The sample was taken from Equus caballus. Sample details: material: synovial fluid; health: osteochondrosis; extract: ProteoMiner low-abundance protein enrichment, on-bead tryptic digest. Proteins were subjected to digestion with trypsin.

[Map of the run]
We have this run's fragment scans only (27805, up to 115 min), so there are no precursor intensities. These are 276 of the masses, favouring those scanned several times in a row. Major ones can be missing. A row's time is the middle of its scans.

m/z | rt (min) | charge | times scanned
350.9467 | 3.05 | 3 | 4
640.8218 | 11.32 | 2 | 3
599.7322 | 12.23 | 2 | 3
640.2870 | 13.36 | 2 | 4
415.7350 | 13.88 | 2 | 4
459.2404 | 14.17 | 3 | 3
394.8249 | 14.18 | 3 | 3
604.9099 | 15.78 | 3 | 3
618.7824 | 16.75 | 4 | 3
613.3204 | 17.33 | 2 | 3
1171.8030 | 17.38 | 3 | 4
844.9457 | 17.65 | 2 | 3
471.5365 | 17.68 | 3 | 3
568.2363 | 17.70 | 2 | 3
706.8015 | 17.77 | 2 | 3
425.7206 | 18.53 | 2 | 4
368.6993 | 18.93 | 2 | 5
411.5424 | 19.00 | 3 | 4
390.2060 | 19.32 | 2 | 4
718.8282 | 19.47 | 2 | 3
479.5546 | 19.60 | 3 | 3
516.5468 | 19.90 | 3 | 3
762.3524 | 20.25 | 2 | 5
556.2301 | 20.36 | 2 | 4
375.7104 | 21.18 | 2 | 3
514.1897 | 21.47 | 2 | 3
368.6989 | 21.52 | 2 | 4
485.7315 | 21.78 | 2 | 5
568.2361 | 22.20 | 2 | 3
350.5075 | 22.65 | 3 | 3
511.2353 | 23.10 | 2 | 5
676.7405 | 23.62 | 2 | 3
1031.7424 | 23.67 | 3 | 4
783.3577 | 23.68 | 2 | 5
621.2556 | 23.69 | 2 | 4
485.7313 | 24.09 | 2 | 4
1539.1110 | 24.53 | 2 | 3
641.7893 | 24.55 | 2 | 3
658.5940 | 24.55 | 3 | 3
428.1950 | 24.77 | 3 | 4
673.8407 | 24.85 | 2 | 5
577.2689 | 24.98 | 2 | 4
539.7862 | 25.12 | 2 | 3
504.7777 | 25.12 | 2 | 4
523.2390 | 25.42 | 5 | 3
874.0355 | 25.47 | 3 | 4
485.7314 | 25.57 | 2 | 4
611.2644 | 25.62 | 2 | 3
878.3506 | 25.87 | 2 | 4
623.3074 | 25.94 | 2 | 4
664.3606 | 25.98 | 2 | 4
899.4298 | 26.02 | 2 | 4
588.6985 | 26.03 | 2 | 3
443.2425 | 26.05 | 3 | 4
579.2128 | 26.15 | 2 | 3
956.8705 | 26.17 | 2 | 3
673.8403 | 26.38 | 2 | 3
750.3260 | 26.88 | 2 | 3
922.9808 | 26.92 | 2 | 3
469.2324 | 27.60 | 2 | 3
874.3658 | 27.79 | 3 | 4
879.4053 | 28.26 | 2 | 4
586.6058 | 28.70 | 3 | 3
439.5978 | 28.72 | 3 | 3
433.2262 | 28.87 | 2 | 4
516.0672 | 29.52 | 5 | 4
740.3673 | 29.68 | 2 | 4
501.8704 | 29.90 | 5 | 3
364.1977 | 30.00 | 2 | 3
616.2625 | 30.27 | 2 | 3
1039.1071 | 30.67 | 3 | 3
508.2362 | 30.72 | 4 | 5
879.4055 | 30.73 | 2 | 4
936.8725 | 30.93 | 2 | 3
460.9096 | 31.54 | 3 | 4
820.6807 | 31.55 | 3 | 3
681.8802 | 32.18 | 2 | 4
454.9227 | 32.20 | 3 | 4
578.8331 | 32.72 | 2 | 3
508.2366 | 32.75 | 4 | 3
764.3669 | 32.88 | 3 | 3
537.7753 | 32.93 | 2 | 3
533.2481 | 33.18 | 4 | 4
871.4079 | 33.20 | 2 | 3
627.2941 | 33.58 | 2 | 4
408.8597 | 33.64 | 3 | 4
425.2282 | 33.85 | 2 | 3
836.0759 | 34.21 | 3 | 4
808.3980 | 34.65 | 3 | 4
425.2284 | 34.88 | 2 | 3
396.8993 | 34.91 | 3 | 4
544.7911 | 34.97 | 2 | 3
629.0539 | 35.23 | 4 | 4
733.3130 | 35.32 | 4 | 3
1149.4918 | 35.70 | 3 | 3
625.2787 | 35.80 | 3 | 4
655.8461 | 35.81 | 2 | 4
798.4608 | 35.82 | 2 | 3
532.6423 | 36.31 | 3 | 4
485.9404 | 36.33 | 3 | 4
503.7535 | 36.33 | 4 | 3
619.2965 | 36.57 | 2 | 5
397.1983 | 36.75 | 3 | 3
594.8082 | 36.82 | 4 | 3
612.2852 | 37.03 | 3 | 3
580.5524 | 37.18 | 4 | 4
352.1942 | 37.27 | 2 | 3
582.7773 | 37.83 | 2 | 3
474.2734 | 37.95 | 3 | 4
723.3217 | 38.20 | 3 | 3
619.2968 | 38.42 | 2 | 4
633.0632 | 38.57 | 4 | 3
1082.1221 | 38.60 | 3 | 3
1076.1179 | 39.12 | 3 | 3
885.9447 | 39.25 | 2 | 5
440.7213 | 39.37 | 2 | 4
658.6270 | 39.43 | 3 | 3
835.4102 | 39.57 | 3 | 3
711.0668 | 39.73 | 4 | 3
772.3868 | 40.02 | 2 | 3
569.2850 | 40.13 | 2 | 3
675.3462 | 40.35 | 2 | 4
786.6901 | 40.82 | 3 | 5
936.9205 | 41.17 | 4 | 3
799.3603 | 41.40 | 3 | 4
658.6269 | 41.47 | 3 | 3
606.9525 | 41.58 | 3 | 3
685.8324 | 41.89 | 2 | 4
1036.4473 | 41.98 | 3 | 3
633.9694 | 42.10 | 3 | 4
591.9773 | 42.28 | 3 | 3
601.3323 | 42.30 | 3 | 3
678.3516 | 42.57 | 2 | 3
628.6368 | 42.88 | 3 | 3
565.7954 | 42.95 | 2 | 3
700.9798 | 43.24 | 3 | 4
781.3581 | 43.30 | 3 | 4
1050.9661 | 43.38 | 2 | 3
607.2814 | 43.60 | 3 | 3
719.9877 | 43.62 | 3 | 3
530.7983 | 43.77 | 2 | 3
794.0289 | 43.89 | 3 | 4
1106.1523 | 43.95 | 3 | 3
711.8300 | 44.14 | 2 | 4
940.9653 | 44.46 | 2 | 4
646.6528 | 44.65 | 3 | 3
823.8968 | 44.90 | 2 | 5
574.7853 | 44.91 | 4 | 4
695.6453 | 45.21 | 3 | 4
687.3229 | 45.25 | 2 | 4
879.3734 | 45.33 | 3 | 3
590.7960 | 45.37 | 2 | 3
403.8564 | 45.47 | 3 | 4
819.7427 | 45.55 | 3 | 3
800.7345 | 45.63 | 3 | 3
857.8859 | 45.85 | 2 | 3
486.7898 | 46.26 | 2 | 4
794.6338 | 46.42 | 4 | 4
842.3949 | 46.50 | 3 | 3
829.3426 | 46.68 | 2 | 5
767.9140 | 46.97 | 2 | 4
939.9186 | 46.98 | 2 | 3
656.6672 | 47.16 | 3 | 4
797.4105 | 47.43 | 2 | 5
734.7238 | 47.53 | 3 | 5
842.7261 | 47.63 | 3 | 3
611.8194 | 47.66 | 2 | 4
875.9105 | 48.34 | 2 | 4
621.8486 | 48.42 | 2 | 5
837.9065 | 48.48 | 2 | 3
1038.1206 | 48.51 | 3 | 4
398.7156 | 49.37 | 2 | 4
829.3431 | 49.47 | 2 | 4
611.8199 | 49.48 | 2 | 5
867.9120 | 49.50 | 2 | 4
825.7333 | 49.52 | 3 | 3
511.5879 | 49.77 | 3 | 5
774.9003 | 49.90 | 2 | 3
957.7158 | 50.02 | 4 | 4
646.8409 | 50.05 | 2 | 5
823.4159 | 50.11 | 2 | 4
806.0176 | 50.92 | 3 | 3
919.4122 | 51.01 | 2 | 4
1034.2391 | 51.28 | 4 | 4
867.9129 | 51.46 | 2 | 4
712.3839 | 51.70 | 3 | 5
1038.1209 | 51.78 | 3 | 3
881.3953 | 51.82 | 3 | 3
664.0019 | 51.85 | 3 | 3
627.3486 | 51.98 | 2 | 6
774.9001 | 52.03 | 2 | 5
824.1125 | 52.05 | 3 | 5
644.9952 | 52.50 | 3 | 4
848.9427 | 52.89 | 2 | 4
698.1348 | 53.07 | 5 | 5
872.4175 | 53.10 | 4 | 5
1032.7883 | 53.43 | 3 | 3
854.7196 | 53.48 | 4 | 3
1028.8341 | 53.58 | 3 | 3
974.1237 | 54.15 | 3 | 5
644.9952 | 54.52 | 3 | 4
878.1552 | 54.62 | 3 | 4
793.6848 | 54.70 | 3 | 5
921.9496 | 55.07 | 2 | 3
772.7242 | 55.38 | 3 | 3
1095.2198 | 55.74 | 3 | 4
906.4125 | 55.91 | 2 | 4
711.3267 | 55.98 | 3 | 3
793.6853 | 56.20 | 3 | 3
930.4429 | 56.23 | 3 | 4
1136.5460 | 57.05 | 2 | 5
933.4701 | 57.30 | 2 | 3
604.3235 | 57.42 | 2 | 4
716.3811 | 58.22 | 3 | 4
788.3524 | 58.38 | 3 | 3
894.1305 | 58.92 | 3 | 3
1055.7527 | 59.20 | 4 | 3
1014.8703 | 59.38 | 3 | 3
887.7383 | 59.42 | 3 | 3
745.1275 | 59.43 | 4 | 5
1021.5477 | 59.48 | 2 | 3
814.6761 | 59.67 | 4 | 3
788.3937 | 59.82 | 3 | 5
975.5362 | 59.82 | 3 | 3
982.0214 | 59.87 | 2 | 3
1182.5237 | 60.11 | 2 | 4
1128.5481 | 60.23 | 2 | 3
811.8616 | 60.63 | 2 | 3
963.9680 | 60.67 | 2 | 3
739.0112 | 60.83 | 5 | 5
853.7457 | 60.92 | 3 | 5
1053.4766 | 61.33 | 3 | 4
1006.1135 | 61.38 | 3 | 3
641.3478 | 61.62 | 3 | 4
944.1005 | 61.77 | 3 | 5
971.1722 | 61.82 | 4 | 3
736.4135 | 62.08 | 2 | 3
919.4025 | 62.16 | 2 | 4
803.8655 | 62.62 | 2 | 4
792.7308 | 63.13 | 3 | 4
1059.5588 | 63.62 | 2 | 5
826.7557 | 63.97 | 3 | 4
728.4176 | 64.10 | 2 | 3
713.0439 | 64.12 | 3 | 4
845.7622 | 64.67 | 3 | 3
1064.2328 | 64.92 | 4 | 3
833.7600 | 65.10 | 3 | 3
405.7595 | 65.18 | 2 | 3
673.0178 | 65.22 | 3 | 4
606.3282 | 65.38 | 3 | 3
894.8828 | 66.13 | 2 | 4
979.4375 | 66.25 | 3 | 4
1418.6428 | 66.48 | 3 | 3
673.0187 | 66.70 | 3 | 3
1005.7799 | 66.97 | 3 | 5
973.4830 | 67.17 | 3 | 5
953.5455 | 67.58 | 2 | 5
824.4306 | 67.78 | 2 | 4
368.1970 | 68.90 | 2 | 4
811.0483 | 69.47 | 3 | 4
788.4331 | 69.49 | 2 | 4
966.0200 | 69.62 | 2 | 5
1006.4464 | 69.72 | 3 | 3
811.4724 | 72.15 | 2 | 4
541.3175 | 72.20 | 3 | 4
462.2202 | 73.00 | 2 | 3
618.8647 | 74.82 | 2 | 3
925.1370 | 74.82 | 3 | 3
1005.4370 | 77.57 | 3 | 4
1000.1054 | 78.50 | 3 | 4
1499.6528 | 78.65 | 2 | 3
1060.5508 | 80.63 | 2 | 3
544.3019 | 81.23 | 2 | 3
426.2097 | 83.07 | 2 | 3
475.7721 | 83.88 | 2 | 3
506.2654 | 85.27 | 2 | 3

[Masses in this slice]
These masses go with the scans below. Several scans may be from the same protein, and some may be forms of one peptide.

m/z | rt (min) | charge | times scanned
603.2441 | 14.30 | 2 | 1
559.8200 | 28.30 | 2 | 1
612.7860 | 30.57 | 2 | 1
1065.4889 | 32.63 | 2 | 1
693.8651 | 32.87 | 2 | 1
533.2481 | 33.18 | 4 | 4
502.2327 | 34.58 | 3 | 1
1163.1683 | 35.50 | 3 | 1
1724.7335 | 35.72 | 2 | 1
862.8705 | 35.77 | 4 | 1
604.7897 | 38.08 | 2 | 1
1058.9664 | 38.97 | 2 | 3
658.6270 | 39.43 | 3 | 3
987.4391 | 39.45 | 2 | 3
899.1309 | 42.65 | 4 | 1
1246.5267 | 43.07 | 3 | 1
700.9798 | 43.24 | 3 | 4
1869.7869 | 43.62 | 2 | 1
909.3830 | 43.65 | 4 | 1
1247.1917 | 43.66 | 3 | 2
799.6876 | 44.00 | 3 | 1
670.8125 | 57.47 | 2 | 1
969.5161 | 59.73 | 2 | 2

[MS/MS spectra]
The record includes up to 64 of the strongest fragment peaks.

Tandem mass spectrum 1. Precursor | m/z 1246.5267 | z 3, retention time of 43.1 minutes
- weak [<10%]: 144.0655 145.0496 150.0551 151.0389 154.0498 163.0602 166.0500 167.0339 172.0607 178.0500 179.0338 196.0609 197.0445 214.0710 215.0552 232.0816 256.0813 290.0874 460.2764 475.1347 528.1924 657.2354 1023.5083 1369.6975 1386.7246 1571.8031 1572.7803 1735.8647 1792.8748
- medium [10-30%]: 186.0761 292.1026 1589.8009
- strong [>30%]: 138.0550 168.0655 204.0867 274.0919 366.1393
Candidate: unknown

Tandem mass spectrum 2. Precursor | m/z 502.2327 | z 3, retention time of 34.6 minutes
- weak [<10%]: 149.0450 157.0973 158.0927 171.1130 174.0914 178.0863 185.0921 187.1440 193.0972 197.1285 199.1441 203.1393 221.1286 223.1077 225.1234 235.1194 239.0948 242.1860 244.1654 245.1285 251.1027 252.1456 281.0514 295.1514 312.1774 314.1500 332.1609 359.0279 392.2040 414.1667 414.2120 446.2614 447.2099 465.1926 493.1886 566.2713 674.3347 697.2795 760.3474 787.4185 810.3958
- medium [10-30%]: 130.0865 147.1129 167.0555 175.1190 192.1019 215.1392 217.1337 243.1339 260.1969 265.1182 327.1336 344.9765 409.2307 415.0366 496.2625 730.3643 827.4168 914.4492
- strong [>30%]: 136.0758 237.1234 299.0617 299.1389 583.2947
Candidate: TYYYSPFSSPHR - 99%
Ion assignments: immonium Y 136.0758, int SP-CO 157.0973, y1-NH3 158.0927, y1 175.1190, int SP 185.0921, int PF-CO 217.1337, int YS-CO 223.1077, int PH 235.1194, a2 237.1234, int PF 245.1285, int YS 251.1027, b2 265.1182, y2-NH3 295.1514, int YY-CO 299.1389, y2 312.1774, int SPF-H2O 314.1500, int YY 327.1336, int SPF 332.1609, y3-NH3 392.2040, y3 409.2307, int YYS 414.1667, y7²⁺ 414.2120, y4 496.2625, y5-NH3 566.2713, y5 583.2947, y6 730.3643, y7-NH3 810.3958, y7 827.4168, y8 914.4492

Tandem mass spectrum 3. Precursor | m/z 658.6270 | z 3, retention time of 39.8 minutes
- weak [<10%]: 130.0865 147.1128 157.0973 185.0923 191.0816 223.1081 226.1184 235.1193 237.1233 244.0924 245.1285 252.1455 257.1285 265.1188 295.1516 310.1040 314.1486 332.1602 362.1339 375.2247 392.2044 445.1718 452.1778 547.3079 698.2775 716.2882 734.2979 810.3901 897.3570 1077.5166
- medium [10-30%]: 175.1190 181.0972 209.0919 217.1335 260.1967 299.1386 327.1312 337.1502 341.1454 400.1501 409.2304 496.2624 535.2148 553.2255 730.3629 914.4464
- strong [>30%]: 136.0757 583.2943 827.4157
Compared with scan 2, this peptide measures about 469.18 Da heavier. Shared peaks include that scan's y1, y3, y4, y5, y6, y7 and y8. Moved by the same mass: that scan's b2 to 734.2979 (b6 here).
Candidate: EPQDTYYYSPFSSPHR - 99%
Ion assignments: immonium Y 136.0757, int SP-CO 157.0973, y1 175.1190, int SP 185.0923, b2-H2O 209.0919, int PF-CO 217.1335, int PQ 226.1184, int PH 235.1193, int TY-CO 237.1233, int QD 244.0924, int PF 245.1285, int TY 265.1188, y2-NH3 295.1516, int YY-CO 299.1386, int SPF-H2O 314.1486, int YY 327.1312, int SPF 332.1602, b3-H2O 337.1502, int PQD 341.1454, y3-NH3 392.2044, y3 409.2304, b4-H2O 452.1778, y4 496.2624, b5-H2O 553.2255, y5 583.2943, b6-H2O 716.2882, y6 730.3629, b6 734.2979, y7-NH3 810.3901, y7 827.4157, b7 897.3570, y8 914.4464, y9 1077.5166

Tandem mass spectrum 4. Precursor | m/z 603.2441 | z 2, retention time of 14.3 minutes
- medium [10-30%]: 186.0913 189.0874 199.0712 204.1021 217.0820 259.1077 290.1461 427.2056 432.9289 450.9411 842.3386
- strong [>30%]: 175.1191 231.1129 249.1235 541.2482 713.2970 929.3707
Candidate: EFSEGDNHDR - 99%
Ion assignments: y1 175.1191, int SE-CO 189.0874, int SE-H2O 199.0712, int SE 217.0820, a2 249.1235, b2-H2O 259.1077, y2 290.1461, y3 427.2056, y4 541.2482, y6 713.2970, y7 842.3386, y8 929.3707

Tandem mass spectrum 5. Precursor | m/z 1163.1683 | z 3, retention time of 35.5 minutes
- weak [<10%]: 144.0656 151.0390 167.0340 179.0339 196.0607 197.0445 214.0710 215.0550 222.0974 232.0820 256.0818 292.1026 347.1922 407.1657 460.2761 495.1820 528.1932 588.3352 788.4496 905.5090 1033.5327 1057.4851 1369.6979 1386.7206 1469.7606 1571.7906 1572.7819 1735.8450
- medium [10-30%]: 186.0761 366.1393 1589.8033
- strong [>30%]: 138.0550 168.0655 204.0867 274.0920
Candidate: QELN(+2100.76)NSLQLAEK - 90%
Ion assignments: oxonium HexNAc fragment 138.0550, oxonium HexNAc fragment 144.0656, oxonium HexNAc-2H2O 168.0655, oxonium HexNAc-H2O 186.0761, oxonium HexNAc 204.0867, oxonium NeuAc-H2O 274.0920, oxonium NeuAc 292.1026, y3 347.1922, oxonium HexHexNAc 366.1393, y4 460.2761, oxonium Hex2HexNAc 528.1932, y5 588.3352, y7 788.4496, Y0 1386.7206, Y1 1589.8033, Y1+Fuc 1735.8450

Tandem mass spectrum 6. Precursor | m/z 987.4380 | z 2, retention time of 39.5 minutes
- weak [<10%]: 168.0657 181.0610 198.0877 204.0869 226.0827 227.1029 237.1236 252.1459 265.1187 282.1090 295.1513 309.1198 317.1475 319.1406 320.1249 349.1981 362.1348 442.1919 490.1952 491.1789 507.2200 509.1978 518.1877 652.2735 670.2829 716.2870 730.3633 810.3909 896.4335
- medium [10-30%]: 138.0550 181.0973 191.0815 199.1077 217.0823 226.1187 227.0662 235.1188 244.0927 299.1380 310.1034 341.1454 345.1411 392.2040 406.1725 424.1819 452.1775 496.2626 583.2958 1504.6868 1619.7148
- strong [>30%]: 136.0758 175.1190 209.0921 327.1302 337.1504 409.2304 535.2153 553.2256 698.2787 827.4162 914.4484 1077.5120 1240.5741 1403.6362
Same neutral mass as scan 3, in a different charge state and at about the same time. The peaks in common include that scan's y1, y3, y4, y5, y6, y7, y8 and y9.
Candidate: EPQDTYYYSPFSSPHR - 99%
Ion assignments: immonium Y 136.0758, y1 175.1190, a2 199.1077, b2-H2O 209.0921, int DT 217.0823, int PQ 226.1187, b2 227.1029, int PH 235.1188, int TY-CO 237.1236, int QD 244.0927, int TY 265.1187, y2-NH3 295.1513, int QDT-H2O 327.1302, b3-H2O 337.1504, int PQD 341.1454, int QDT 345.1411, y3-NH3 392.2040, y3 409.2304, int PQDT 442.1919, b4-H2O 452.1775, int YYY 490.1952, y4 496.2626, b5-H2O 553.2256, y5 583.2958, b6-H2O 716.2870, y6 730.3633, y7-NH3 810.3909, y7 827.4162, y8-H2O 896.4335, y8 914.4484, y9 1077.5120, y10 1240.5741, y11 1403.6362, y12 1504.6868, y13 1619.7148

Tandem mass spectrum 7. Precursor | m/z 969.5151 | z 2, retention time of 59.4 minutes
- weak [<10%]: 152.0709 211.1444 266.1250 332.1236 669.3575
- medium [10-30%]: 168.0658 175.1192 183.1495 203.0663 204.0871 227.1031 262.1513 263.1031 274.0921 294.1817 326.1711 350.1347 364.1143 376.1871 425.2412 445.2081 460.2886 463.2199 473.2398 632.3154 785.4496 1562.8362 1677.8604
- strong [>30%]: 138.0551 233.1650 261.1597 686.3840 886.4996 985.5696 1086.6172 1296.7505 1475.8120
Candidate: no reliable match

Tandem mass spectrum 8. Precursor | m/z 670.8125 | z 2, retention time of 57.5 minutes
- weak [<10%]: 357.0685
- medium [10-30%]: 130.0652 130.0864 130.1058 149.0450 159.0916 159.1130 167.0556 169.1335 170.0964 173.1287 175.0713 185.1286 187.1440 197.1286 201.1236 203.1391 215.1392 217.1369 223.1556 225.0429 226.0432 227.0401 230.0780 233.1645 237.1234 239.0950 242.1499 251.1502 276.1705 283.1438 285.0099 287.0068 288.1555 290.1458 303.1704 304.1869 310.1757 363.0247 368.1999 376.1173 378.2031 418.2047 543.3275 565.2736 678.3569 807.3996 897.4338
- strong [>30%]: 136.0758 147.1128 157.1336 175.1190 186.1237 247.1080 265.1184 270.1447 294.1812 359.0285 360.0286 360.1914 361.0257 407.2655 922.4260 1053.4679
Candidate: SSIMDELFQDR - 99%
Ion assignments: b2 175.0713, y1 175.1190, b3-H2O 270.1447, b3 288.1555, y2 290.1458, int MDE 376.1173, y3 418.2047, y4 565.2736, y5 678.3569, y6 807.3996, y7 922.4260, y8 1053.4679

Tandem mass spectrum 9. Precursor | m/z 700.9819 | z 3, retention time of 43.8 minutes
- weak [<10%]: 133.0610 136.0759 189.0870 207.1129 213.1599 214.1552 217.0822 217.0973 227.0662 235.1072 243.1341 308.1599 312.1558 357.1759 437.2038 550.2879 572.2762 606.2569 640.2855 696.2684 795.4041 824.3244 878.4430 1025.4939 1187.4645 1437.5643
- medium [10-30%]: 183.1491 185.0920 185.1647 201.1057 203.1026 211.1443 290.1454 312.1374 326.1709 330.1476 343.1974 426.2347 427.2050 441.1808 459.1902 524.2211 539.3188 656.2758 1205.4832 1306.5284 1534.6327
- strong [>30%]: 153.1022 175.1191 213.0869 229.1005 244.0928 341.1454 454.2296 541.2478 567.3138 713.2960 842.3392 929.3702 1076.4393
Against scan 4, this peptide measures about 895.45 Da heavier. Recurring here: scan 4's y1, y2, y3, y4, y6, y7 and y8.
Candidate: LPDQLPMTEFSEGDNHDR - 99%
Ion assignments: y1 175.1191, a2 183.1491, int PD-CO 185.0920, int SE-CO 189.0870, int PM-CO 201.1057, int FS-CO 207.1129, b2 211.1443, int PD 213.0869, int SE 217.0822, int FS-H2O 217.0973, int PM 229.1005, int FS 235.1072, int DQ 244.0928, y2 290.1454, b3-H2O 308.1599, int PMT-H2O 312.1374, b3 326.1709, int PMT 330.1476, int PDQ 341.1454, int DQL 357.1759, a4 426.2347, y3 427.2050, b4-NH3 437.2038, b4 454.2296, int PMTE 459.1902, y4-NH3 524.2211, a5 539.3188, y4 541.2478, b5-NH3 550.2879, b5 567.3138, int PMTEF 606.2569, y5 656.2758, y6-NH3 696.2684, y6 713.2960, b7 795.4041, y7-H2O 824.3244, y7 842.3392, b8-H2O 878.4430, y8 929.3702, b9 1025.4939, y9 1076.4393, y10-H2O 1187.4645, y10 1205.4832, y11 1306.5284, y12 1437.5643, y13 1534.6327

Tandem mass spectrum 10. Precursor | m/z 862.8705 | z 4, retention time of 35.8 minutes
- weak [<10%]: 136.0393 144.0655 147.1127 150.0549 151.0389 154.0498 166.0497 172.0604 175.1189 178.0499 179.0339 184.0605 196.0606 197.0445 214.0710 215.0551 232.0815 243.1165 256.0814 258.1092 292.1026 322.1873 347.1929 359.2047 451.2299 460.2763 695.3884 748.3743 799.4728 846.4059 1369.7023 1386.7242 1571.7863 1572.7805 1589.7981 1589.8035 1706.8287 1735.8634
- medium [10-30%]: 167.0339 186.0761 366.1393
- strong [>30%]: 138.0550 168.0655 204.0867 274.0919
Candidate: QELN(+2059.73)NSLQLAEK selected as M+2 - 90%
Ion assignments: oxonium HexNAc fragment 138.0550, oxonium HexNAc fragment 144.0655, y1 147.1127, oxonium HexNAc-2H2O 168.0655, oxonium HexNAc-H2O 186.0761, oxonium HexNAc 204.0867, b2 258.1092, oxonium NeuAc-H2O 274.0919, oxonium NeuAc 292.1026, y3 347.1929, oxonium HexHexNAc 366.1393, y4 460.2763, Y0 1386.7242, Y1 1589.8035, Y1+Fuc 1735.8634

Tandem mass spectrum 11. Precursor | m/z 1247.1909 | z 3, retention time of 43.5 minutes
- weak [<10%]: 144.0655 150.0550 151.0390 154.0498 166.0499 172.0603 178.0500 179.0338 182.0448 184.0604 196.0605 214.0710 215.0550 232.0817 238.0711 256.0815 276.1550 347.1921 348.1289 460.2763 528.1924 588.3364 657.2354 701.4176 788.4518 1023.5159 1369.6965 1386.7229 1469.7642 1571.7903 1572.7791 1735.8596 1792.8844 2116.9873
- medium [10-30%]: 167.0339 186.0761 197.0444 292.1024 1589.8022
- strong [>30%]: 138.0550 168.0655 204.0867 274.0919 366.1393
Candidate: QELN(+2350.83)NSLQLAEK selected as M+2 - 90%
Ion assignments: oxonium HexNAc fragment 138.0550, oxonium HexNAc fragment 144.0655, oxonium HexNAc-2H2O 168.0655, oxonium HexNAc-H2O 186.0761, oxonium HexNAc 204.0867, oxonium NeuAc-H2O 274.0919, y2 276.1550, oxonium NeuAc 292.1024, y3 347.1921, oxonium HexHexNAc 366.1393, y4 460.2763, oxonium Hex2HexNAc 528.1924, y5 588.3364, oxonium HexHexNAcNeuAc 657.2354, y6 701.4176, y7 788.4518, b9-NH3 1023.5159, Y0 1386.7229, Y1 1589.8022, Y1+Fuc 1735.8596, Y2 1792.8844, Y4 2116.9873

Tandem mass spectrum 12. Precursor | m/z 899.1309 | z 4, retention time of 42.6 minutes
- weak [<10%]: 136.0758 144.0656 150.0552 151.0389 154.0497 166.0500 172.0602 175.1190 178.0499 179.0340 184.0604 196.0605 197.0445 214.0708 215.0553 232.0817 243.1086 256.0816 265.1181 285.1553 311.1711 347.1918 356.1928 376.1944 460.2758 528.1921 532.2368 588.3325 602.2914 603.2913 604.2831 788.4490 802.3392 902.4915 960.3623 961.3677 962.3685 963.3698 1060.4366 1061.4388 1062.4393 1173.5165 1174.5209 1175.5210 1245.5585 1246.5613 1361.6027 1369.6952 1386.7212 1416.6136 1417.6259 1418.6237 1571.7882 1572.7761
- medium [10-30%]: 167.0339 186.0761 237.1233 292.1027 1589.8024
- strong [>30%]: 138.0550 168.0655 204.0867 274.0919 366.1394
Candidate: QELN(+2204.77)NSLQLAEK selected as M+2 - 90%
Ion assignments: oxonium HexNAc fragment 138.0550, oxonium HexNAc fragment 144.0656, oxonium HexNAc-2H2O 168.0655, oxonium HexNAc-H2O 186.0761, oxonium HexNAc 204.0867, oxonium NeuAc-H2O 274.0919, oxonium NeuAc 292.1027, y3 347.1918, oxonium HexHexNAc 366.1394, y4 460.2758, oxonium Hex2HexNAc 528.1921, y5 588.3325, y7 788.4490, y8 902.4915, Y0 1386.7212, Y1 1589.8024

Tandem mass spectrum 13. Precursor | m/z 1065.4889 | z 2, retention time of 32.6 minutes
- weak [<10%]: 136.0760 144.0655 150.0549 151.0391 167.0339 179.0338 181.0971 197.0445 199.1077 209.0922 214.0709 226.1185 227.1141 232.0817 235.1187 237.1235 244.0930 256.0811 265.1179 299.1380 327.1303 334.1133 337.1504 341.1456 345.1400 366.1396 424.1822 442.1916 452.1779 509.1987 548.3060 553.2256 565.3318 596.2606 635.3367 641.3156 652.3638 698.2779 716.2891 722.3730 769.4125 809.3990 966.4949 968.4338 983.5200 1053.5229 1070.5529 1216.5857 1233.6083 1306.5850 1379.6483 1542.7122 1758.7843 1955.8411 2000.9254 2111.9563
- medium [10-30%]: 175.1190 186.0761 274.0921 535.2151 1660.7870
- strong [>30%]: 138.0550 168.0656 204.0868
Compared with scan 6, the neutral mass is about 156.10 Da heavier. Shared peaks include scan 6's y1. Shifted by that mass: that scan's y3 to 565.3318 (y4 here), y4 to 652.3638 (y5 here), y7 to 983.5200 (y8 here), y8 to 1070.5529 (y9 here), y9 to 1233.6083 (y10 here).
Candidate: EPQDTYYYSPFSSPHRR - 99%
Ion assignments: immonium Y 136.0760, y1 175.1190, a2 199.1077, b2-H2O 209.0922, int QDT-H2O 327.1303, b3-H2O 337.1504, int PQD 341.1456, int QDT 345.1400, int PQDT 442.1916, b4-H2O 452.1779, y4-NH3 548.3060, b5-H2O 553.2256, y4 565.3318, y5-NH3 635.3367, y5 652.3638, b6-H2O 716.2891, y6-NH3 722.3730, y8-NH3 966.4949, y8 983.5200, y9-NH3 1053.5229, y9 1070.5529, y10-NH3 1216.5857, y10 1233.6083, y11-NH3 1379.6483, y12-NH3 1542.7122, y13 1660.7870, y14-NH3 1758.7843, b16 1955.8411, y16 2000.9254

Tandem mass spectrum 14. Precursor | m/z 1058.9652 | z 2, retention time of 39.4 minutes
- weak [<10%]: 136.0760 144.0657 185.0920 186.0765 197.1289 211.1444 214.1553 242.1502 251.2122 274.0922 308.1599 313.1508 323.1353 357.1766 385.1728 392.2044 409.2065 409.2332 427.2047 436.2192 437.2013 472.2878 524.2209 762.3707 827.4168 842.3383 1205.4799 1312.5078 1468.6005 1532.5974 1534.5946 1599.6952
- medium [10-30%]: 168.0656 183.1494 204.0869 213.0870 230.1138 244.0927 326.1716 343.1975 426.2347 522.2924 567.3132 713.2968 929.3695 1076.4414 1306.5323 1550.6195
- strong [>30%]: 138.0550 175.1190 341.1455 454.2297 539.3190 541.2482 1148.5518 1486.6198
Compared with scan 9, the neutral mass is about 15.99 Da heavier. Shared peaks include scan 9's y3, y4, y6, y7, y8, y9, y10 and y11. Shifted by that mass: scan 9's y13 to 1550.6195.
Candidate: LPDQLPM(+15.99)TEFSEGDNHDR - 99%
Ion assignments: y1 175.1190, a2 183.1494, b2 211.1444, b3-H2O 308.1599, b3 326.1716, int PDQ 341.1455, int DQL 357.1766, a4 426.2347, y3 427.2047, b4-H2O 436.2192, b4-NH3 437.2013, b4 454.2297, y4-NH3 524.2209, a5 539.3190, y4 541.2482, b5 567.3132, y6 713.2968, y7 842.3383, y8 929.3695, y9 1076.4414, y10 1205.4799, y11 1306.5323, y13-CH4SO 1486.6198, y13-H2O 1532.5974, y13 1550.6195, y14-CH4SO 1599.6952

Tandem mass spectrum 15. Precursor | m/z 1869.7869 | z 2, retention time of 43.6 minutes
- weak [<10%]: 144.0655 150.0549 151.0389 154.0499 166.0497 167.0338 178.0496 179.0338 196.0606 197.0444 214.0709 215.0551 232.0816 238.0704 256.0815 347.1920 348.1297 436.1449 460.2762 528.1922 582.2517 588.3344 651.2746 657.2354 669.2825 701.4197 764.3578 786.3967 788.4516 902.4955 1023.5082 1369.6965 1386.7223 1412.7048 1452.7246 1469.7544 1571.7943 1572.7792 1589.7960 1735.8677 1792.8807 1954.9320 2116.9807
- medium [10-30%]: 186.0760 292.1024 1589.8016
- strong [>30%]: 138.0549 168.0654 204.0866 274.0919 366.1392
Candidate: QELN(+2350.83)NSLQLAEK selected as M+1 - 90%
Ion assignments: oxonium HexNAc fragment 138.0549, oxonium HexNAc fragment 144.0655, oxonium HexNAc-2H2O 168.0654, oxonium HexNAc-H2O 186.0760, oxonium HexNAc 204.0866, oxonium NeuAc-H2O 274.0919, oxonium NeuAc 292.1024, y3 347.1920, oxonium HexHexNAc 366.1392, y4 460.2762, oxonium Hex2HexNAc 528.1922, b5-NH3 582.2517, y5 588.3344, oxonium HexHexNAcNeuAc 657.2354, b6-NH3 669.2825, y6 701.4197, y7 788.4516, y8 902.4955, b9-NH3 1023.5082, Y0 1386.7223, Y1 1589.8016, Y1+Fuc 1735.8677, Y2 1792.8807, Y3 1954.9320, Y4 2116.9807

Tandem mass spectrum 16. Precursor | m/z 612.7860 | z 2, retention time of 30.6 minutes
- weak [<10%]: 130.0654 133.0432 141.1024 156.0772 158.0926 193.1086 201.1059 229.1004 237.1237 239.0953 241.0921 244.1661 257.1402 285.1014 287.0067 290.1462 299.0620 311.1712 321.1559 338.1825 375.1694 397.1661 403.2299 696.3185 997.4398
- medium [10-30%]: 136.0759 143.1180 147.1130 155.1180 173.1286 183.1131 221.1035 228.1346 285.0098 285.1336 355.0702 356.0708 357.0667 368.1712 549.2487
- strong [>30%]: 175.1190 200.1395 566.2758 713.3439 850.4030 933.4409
Candidate: NIM(+15.99)HFPMYR - 99%
Ion assignments: immonium Y 136.0759, y1-NH3 158.0926, y1 175.1190, a2 200.1395, int PM-CO 201.1059, b2 228.1346, int PM 229.1004, int HF-CO 257.1402, int M(+15.99)H 285.1014, int HF 285.1336, b3-CH4SO 311.1712, y2-NH3 321.1559, y2 338.1825, b3 375.1694, y4-NH3 549.2487, y4 566.2758, y5-NH3 696.3185, y5 713.3439, y6 850.4030, y7-CH4SO 933.4409, y7 997.4398

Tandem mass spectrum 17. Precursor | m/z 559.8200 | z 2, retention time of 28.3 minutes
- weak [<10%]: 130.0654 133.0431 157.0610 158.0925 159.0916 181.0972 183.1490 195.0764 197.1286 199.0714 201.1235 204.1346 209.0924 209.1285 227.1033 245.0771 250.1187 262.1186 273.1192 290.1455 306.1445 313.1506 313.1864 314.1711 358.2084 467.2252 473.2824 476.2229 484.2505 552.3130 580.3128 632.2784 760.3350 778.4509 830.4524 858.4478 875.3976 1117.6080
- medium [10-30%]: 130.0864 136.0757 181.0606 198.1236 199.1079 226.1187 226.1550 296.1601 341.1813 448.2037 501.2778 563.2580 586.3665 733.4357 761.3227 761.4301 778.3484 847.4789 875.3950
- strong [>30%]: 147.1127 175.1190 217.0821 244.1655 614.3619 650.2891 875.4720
Candidate: (+57.02)-RSSLLFNPK - 55%
Ion assignments: y1-NH3 130.0864, y1 147.1127, y2-H2O 226.1550, y2 244.1655, y3-NH3 341.1813, y3 358.2084, a4 473.2824, b4-NH3 484.2505, b4 501.2778, a5 586.3665, b5 614.3619, a6 733.4357, b6 761.4301, a7 847.4789, b7-NH3 858.4478, b7 875.4720

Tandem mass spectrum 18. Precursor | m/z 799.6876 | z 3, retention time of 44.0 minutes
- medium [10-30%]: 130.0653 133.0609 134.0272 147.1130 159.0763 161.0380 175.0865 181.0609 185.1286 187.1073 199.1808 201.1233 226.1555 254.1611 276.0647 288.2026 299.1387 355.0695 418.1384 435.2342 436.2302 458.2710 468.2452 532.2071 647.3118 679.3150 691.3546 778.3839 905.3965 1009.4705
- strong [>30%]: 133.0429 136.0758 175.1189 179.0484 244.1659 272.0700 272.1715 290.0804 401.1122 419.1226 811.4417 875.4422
Candidate: C(+57.02)Q(+0.98)EILSVDC(+57.02)STNNPSQM(+15.99)QLR - 90%
Ion assignments: a1 133.0429, y1 175.1189, b2-H2O 272.0700, y2 288.2026, b2 290.0804, b3-H2O 401.1122, b3 419.1226, b4 532.2071, y5 691.3546, y6 778.3839, y7-CH4SO 811.4417, y7 875.4422

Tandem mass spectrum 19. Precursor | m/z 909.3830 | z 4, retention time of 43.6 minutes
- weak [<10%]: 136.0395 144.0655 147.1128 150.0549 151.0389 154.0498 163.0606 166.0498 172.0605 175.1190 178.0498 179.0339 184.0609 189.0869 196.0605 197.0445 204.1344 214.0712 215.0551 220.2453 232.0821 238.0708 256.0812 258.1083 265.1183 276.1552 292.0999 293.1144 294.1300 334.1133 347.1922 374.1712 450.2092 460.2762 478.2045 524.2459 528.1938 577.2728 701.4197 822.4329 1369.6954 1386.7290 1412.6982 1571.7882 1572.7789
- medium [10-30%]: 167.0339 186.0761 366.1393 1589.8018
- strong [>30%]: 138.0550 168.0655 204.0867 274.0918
Candidate: QELN(+2245.80)NSLQLAEK selected as M+2 - 90%
Ion assignments: oxonium HexNAc fragment 138.0550, oxonium HexNAc fragment 144.0655, y1 147.1128, oxonium HexNAc-2H2O 168.0655, oxonium HexNAc-H2O 186.0761, oxonium HexNAc 204.0867, b2 258.1083, oxonium NeuAc-H2O 274.0918, y2 276.1552, oxonium NeuAc 292.0999, y3 347.1922, oxonium HexHexNAc 366.1393, y4 460.2762, oxonium Hex2HexNAc 528.1938, y6 701.4197, Y0 1386.7290, Y1 1589.8018

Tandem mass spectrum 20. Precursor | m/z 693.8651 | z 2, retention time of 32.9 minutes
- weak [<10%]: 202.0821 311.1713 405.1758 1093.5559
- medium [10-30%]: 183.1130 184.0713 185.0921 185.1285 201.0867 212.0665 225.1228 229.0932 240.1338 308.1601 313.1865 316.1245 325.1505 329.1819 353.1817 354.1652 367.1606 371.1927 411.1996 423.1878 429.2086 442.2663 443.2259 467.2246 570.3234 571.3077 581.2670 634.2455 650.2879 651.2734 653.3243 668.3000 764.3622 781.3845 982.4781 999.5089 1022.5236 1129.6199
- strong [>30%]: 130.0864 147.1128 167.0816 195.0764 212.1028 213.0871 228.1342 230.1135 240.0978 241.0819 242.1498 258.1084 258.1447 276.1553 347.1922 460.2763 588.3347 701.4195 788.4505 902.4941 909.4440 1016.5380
Candidate: QELNNSLQLAEK - 99%
Ion assignments: y1-NH3 130.0864, y1 147.1128, int NS-H2O 184.0713, int LA 185.1285, int AE 201.0867, int NS 202.0821, int LN 228.1342, int NN 229.0932, a2 230.1135, b2-H2O 240.0978, b2-NH3 241.0819, int LQ 242.1498, b2 258.1084, y2-H2O 258.1447, y2 276.1553, int QLA 313.1865, int NNS 316.1245, y3-H2O 329.1819, y3 347.1922, b3-H2O 353.1817, b3-NH3 354.1652, b3 371.1927, int LNNS 429.2086, y4-H2O 442.2663, int NSLQ 443.2259, y4 460.2763, b4-H2O 467.2246, y5-H2O 570.3234, y5-NH3 571.3077, b5-H2O 581.2670, y5 588.3347, b6-H2O 668.3000, y6 701.4195, b7-H2O 781.3845, y7 788.4505, y8 902.4941, b8-H2O 909.4440, y9-NH3 999.5089, y9 1016.5380, b9-H2O 1022.5236, b10-H2O 1093.5559, y10 1129.6199

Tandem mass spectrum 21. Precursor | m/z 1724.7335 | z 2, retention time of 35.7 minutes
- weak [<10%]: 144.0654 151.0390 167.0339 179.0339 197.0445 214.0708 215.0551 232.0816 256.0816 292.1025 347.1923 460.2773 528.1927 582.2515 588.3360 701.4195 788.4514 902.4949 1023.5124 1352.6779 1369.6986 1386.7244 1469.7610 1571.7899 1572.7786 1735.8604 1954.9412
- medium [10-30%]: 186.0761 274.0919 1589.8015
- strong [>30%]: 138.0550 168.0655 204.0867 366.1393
Candidate: QELN(+2059.73)NSLQLAEK selected as M+2 - 90%
Ion assignments: oxonium HexNAc fragment 138.0550, oxonium HexNAc fragment 144.0654, oxonium HexNAc-2H2O 168.0655, oxonium HexNAc-H2O 186.0761, oxonium HexNAc 204.0867, oxonium NeuAc-H2O 274.0919, oxonium NeuAc 292.1025, y3 347.1923, oxonium HexHexNAc 366.1393, y4 460.2773, oxonium Hex2HexNAc 528.1927, b5-NH3 582.2515, y5 588.3360, y6 701.4195, y7 788.4514, y8 902.4949, b9-NH3 1023.5124, Y0 1386.7244, Y1 1589.8015, Y1+Fuc 1735.8604, Y3 1954.9412

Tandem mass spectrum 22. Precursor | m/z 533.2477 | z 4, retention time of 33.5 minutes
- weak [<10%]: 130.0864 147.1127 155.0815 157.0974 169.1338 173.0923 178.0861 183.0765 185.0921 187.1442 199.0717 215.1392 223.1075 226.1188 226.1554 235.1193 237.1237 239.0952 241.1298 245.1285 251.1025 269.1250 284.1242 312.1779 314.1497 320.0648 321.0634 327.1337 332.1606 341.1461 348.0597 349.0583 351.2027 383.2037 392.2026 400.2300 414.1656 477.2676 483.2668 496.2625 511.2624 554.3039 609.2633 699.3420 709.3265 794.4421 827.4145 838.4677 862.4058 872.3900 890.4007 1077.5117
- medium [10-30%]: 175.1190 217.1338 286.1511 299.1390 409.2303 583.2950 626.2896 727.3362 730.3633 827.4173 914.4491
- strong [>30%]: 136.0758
Against scan 6, the neutral mass is about 156.10 Da heavier. Shared peaks include scan 6's y1, y3, y4, y5, y6, y7, y8 and y9. Moved by the same mass: scan 6's b2 to 383.2037 (b3 here).
Candidate: REPQDTYYYSPFSSPHR - 99%
Ion assignments: immonium Y 136.0758, int SP-CO 157.0974, y1 175.1190, int SP 185.0921, int PF-CO 217.1338, int YS-CO 223.1075, int PQ 226.1188, int PH 235.1193, int PF 245.1285, int YS 251.1025, b2-NH3 269.1250, b2 286.1511, int YY-CO 299.1390, y2 312.1779, int SPF-H2O 314.1497, int YY 327.1337, int SPF 332.1606, int PQD 341.1461, b3 383.2037, y3-NH3 392.2026, y3 409.2303, int YYS 414.1656, a4 483.2668, y4 496.2625, b4 511.2624, y5 583.2950, b5-NH3 609.2633, b5 626.2896, a6 699.3420, b6-H2O 709.3265, b6 727.3362, y6 730.3633, y7 827.4145, a7 862.4058, b7-H2O 872.3900, b7 890.4007, y8 914.4491, y9 1077.5117

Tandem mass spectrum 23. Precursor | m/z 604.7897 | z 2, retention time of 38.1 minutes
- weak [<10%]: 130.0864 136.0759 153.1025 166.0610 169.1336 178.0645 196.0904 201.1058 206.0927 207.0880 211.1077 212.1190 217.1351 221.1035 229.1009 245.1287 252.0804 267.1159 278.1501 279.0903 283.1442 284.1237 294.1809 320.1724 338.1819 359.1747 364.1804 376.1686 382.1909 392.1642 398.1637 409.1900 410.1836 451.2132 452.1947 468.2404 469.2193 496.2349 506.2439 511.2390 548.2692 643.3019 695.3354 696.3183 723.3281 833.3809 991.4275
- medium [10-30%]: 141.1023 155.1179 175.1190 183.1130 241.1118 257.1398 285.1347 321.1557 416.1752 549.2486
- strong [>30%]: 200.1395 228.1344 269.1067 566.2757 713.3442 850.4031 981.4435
Compared with scan 16, this peptide measures about 15.99 Da lighter. Shared peaks include scan 16's b2, y1, y2, y4, y5 and y6. Shifted by that mass: scan 16's b3 to 359.1747, y7 to 981.4435.
Candidate: NIMHFPMYR - 99%
Ion assignments: immonium Y 136.0759, y1 175.1190, a2 200.1395, int PM-CO 201.1058, b2-NH3 211.1077, int FP-CO 217.1351, b2 228.1344, int PM 229.1009, int MH-CO 241.1118, int FP 245.1287, int HF-CO 257.1398, int MH 269.1067, int HF 285.1347, y2-H2O 320.1724, y2-NH3 321.1557, y2 338.1819, b3 359.1747, int FPM 376.1686, int IMH 382.1909, int PMY 392.1642, int MHF 416.1752, y3-H2O 451.2132, y3-NH3 452.1947, a4 468.2404, y3 469.2193, b4 496.2349, y4-H2O 548.2692, y4-NH3 549.2486, y4 566.2757, b5 643.3019, y5-NH3 696.3183, y5 713.3442, b6-NH3 723.3281, y6-NH3 833.3809, y6 850.4031, y7 981.4435

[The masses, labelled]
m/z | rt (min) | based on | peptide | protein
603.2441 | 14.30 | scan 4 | EFSEGDNHDR | CLU
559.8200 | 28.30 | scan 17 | (+57.02)-RSSLLFNPK (uncertain) | CLU, if the peptide is right
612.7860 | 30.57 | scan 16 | NIM(+15.99)HFPMYR | CLU
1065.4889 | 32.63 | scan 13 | EPQDTYYYSPFSSPHRR | CLU
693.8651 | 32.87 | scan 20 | QELNNSLQLAEK | CLU
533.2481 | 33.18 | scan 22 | REPQDTYYYSPFSSPHR | CLU
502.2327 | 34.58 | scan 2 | TYYYSPFSSPHR | CLU
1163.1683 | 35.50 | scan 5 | QELN(+2100.76)NSLQLAEK | CLU
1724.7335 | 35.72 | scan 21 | QELN(+2059.73)NSLQLAEK selected as M+2 | CLU
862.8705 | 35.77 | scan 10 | QELN(+2059.73)NSLQLAEK selected as M+2 | CLU
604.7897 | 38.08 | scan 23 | NIMHFPMYR | CLU
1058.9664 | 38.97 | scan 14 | LPDQLPM(+15.99)TEFSEGDNHDR | CLU
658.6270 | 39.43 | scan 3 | EPQDTYYYSPFSSPHR | CLU
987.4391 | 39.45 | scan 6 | EPQDTYYYSPFSSPHR | CLU
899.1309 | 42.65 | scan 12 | QELN(+2204.77)NSLQLAEK selected as M+2 | CLU
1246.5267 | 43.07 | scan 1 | unknown | -
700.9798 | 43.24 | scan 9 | LPDQLPMTEFSEGDNHDR | CLU
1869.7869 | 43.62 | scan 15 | QELN(+2350.83)NSLQLAEK selected as M+1 | CLU
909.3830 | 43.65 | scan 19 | QELN(+2245.80)NSLQLAEK selected as M+2 | CLU
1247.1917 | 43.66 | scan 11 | QELN(+2350.83)NSLQLAEK selected as M+2 | CLU
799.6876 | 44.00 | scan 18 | C(+57.02)Q(+0.98)EILSVDC(+57.02)STNNPSQM(+15.99)QLR | CLU
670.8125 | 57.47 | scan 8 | SSIMDELFQDR | CLU
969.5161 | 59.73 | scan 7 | unknown | -

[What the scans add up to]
- Scans 2, 3, 4, 5, 6, 8, 9, 10, 11, 12, 13, 14, 15, 16, 18, 19, 20, 21, 22 and 23: 10 peptides of Clusterin (CLU, Q29482). These scans cover residues 183-193, 197-214, 228-236, 265-282 and 305-336 of its 449 residues. Scan 17 may belong here too.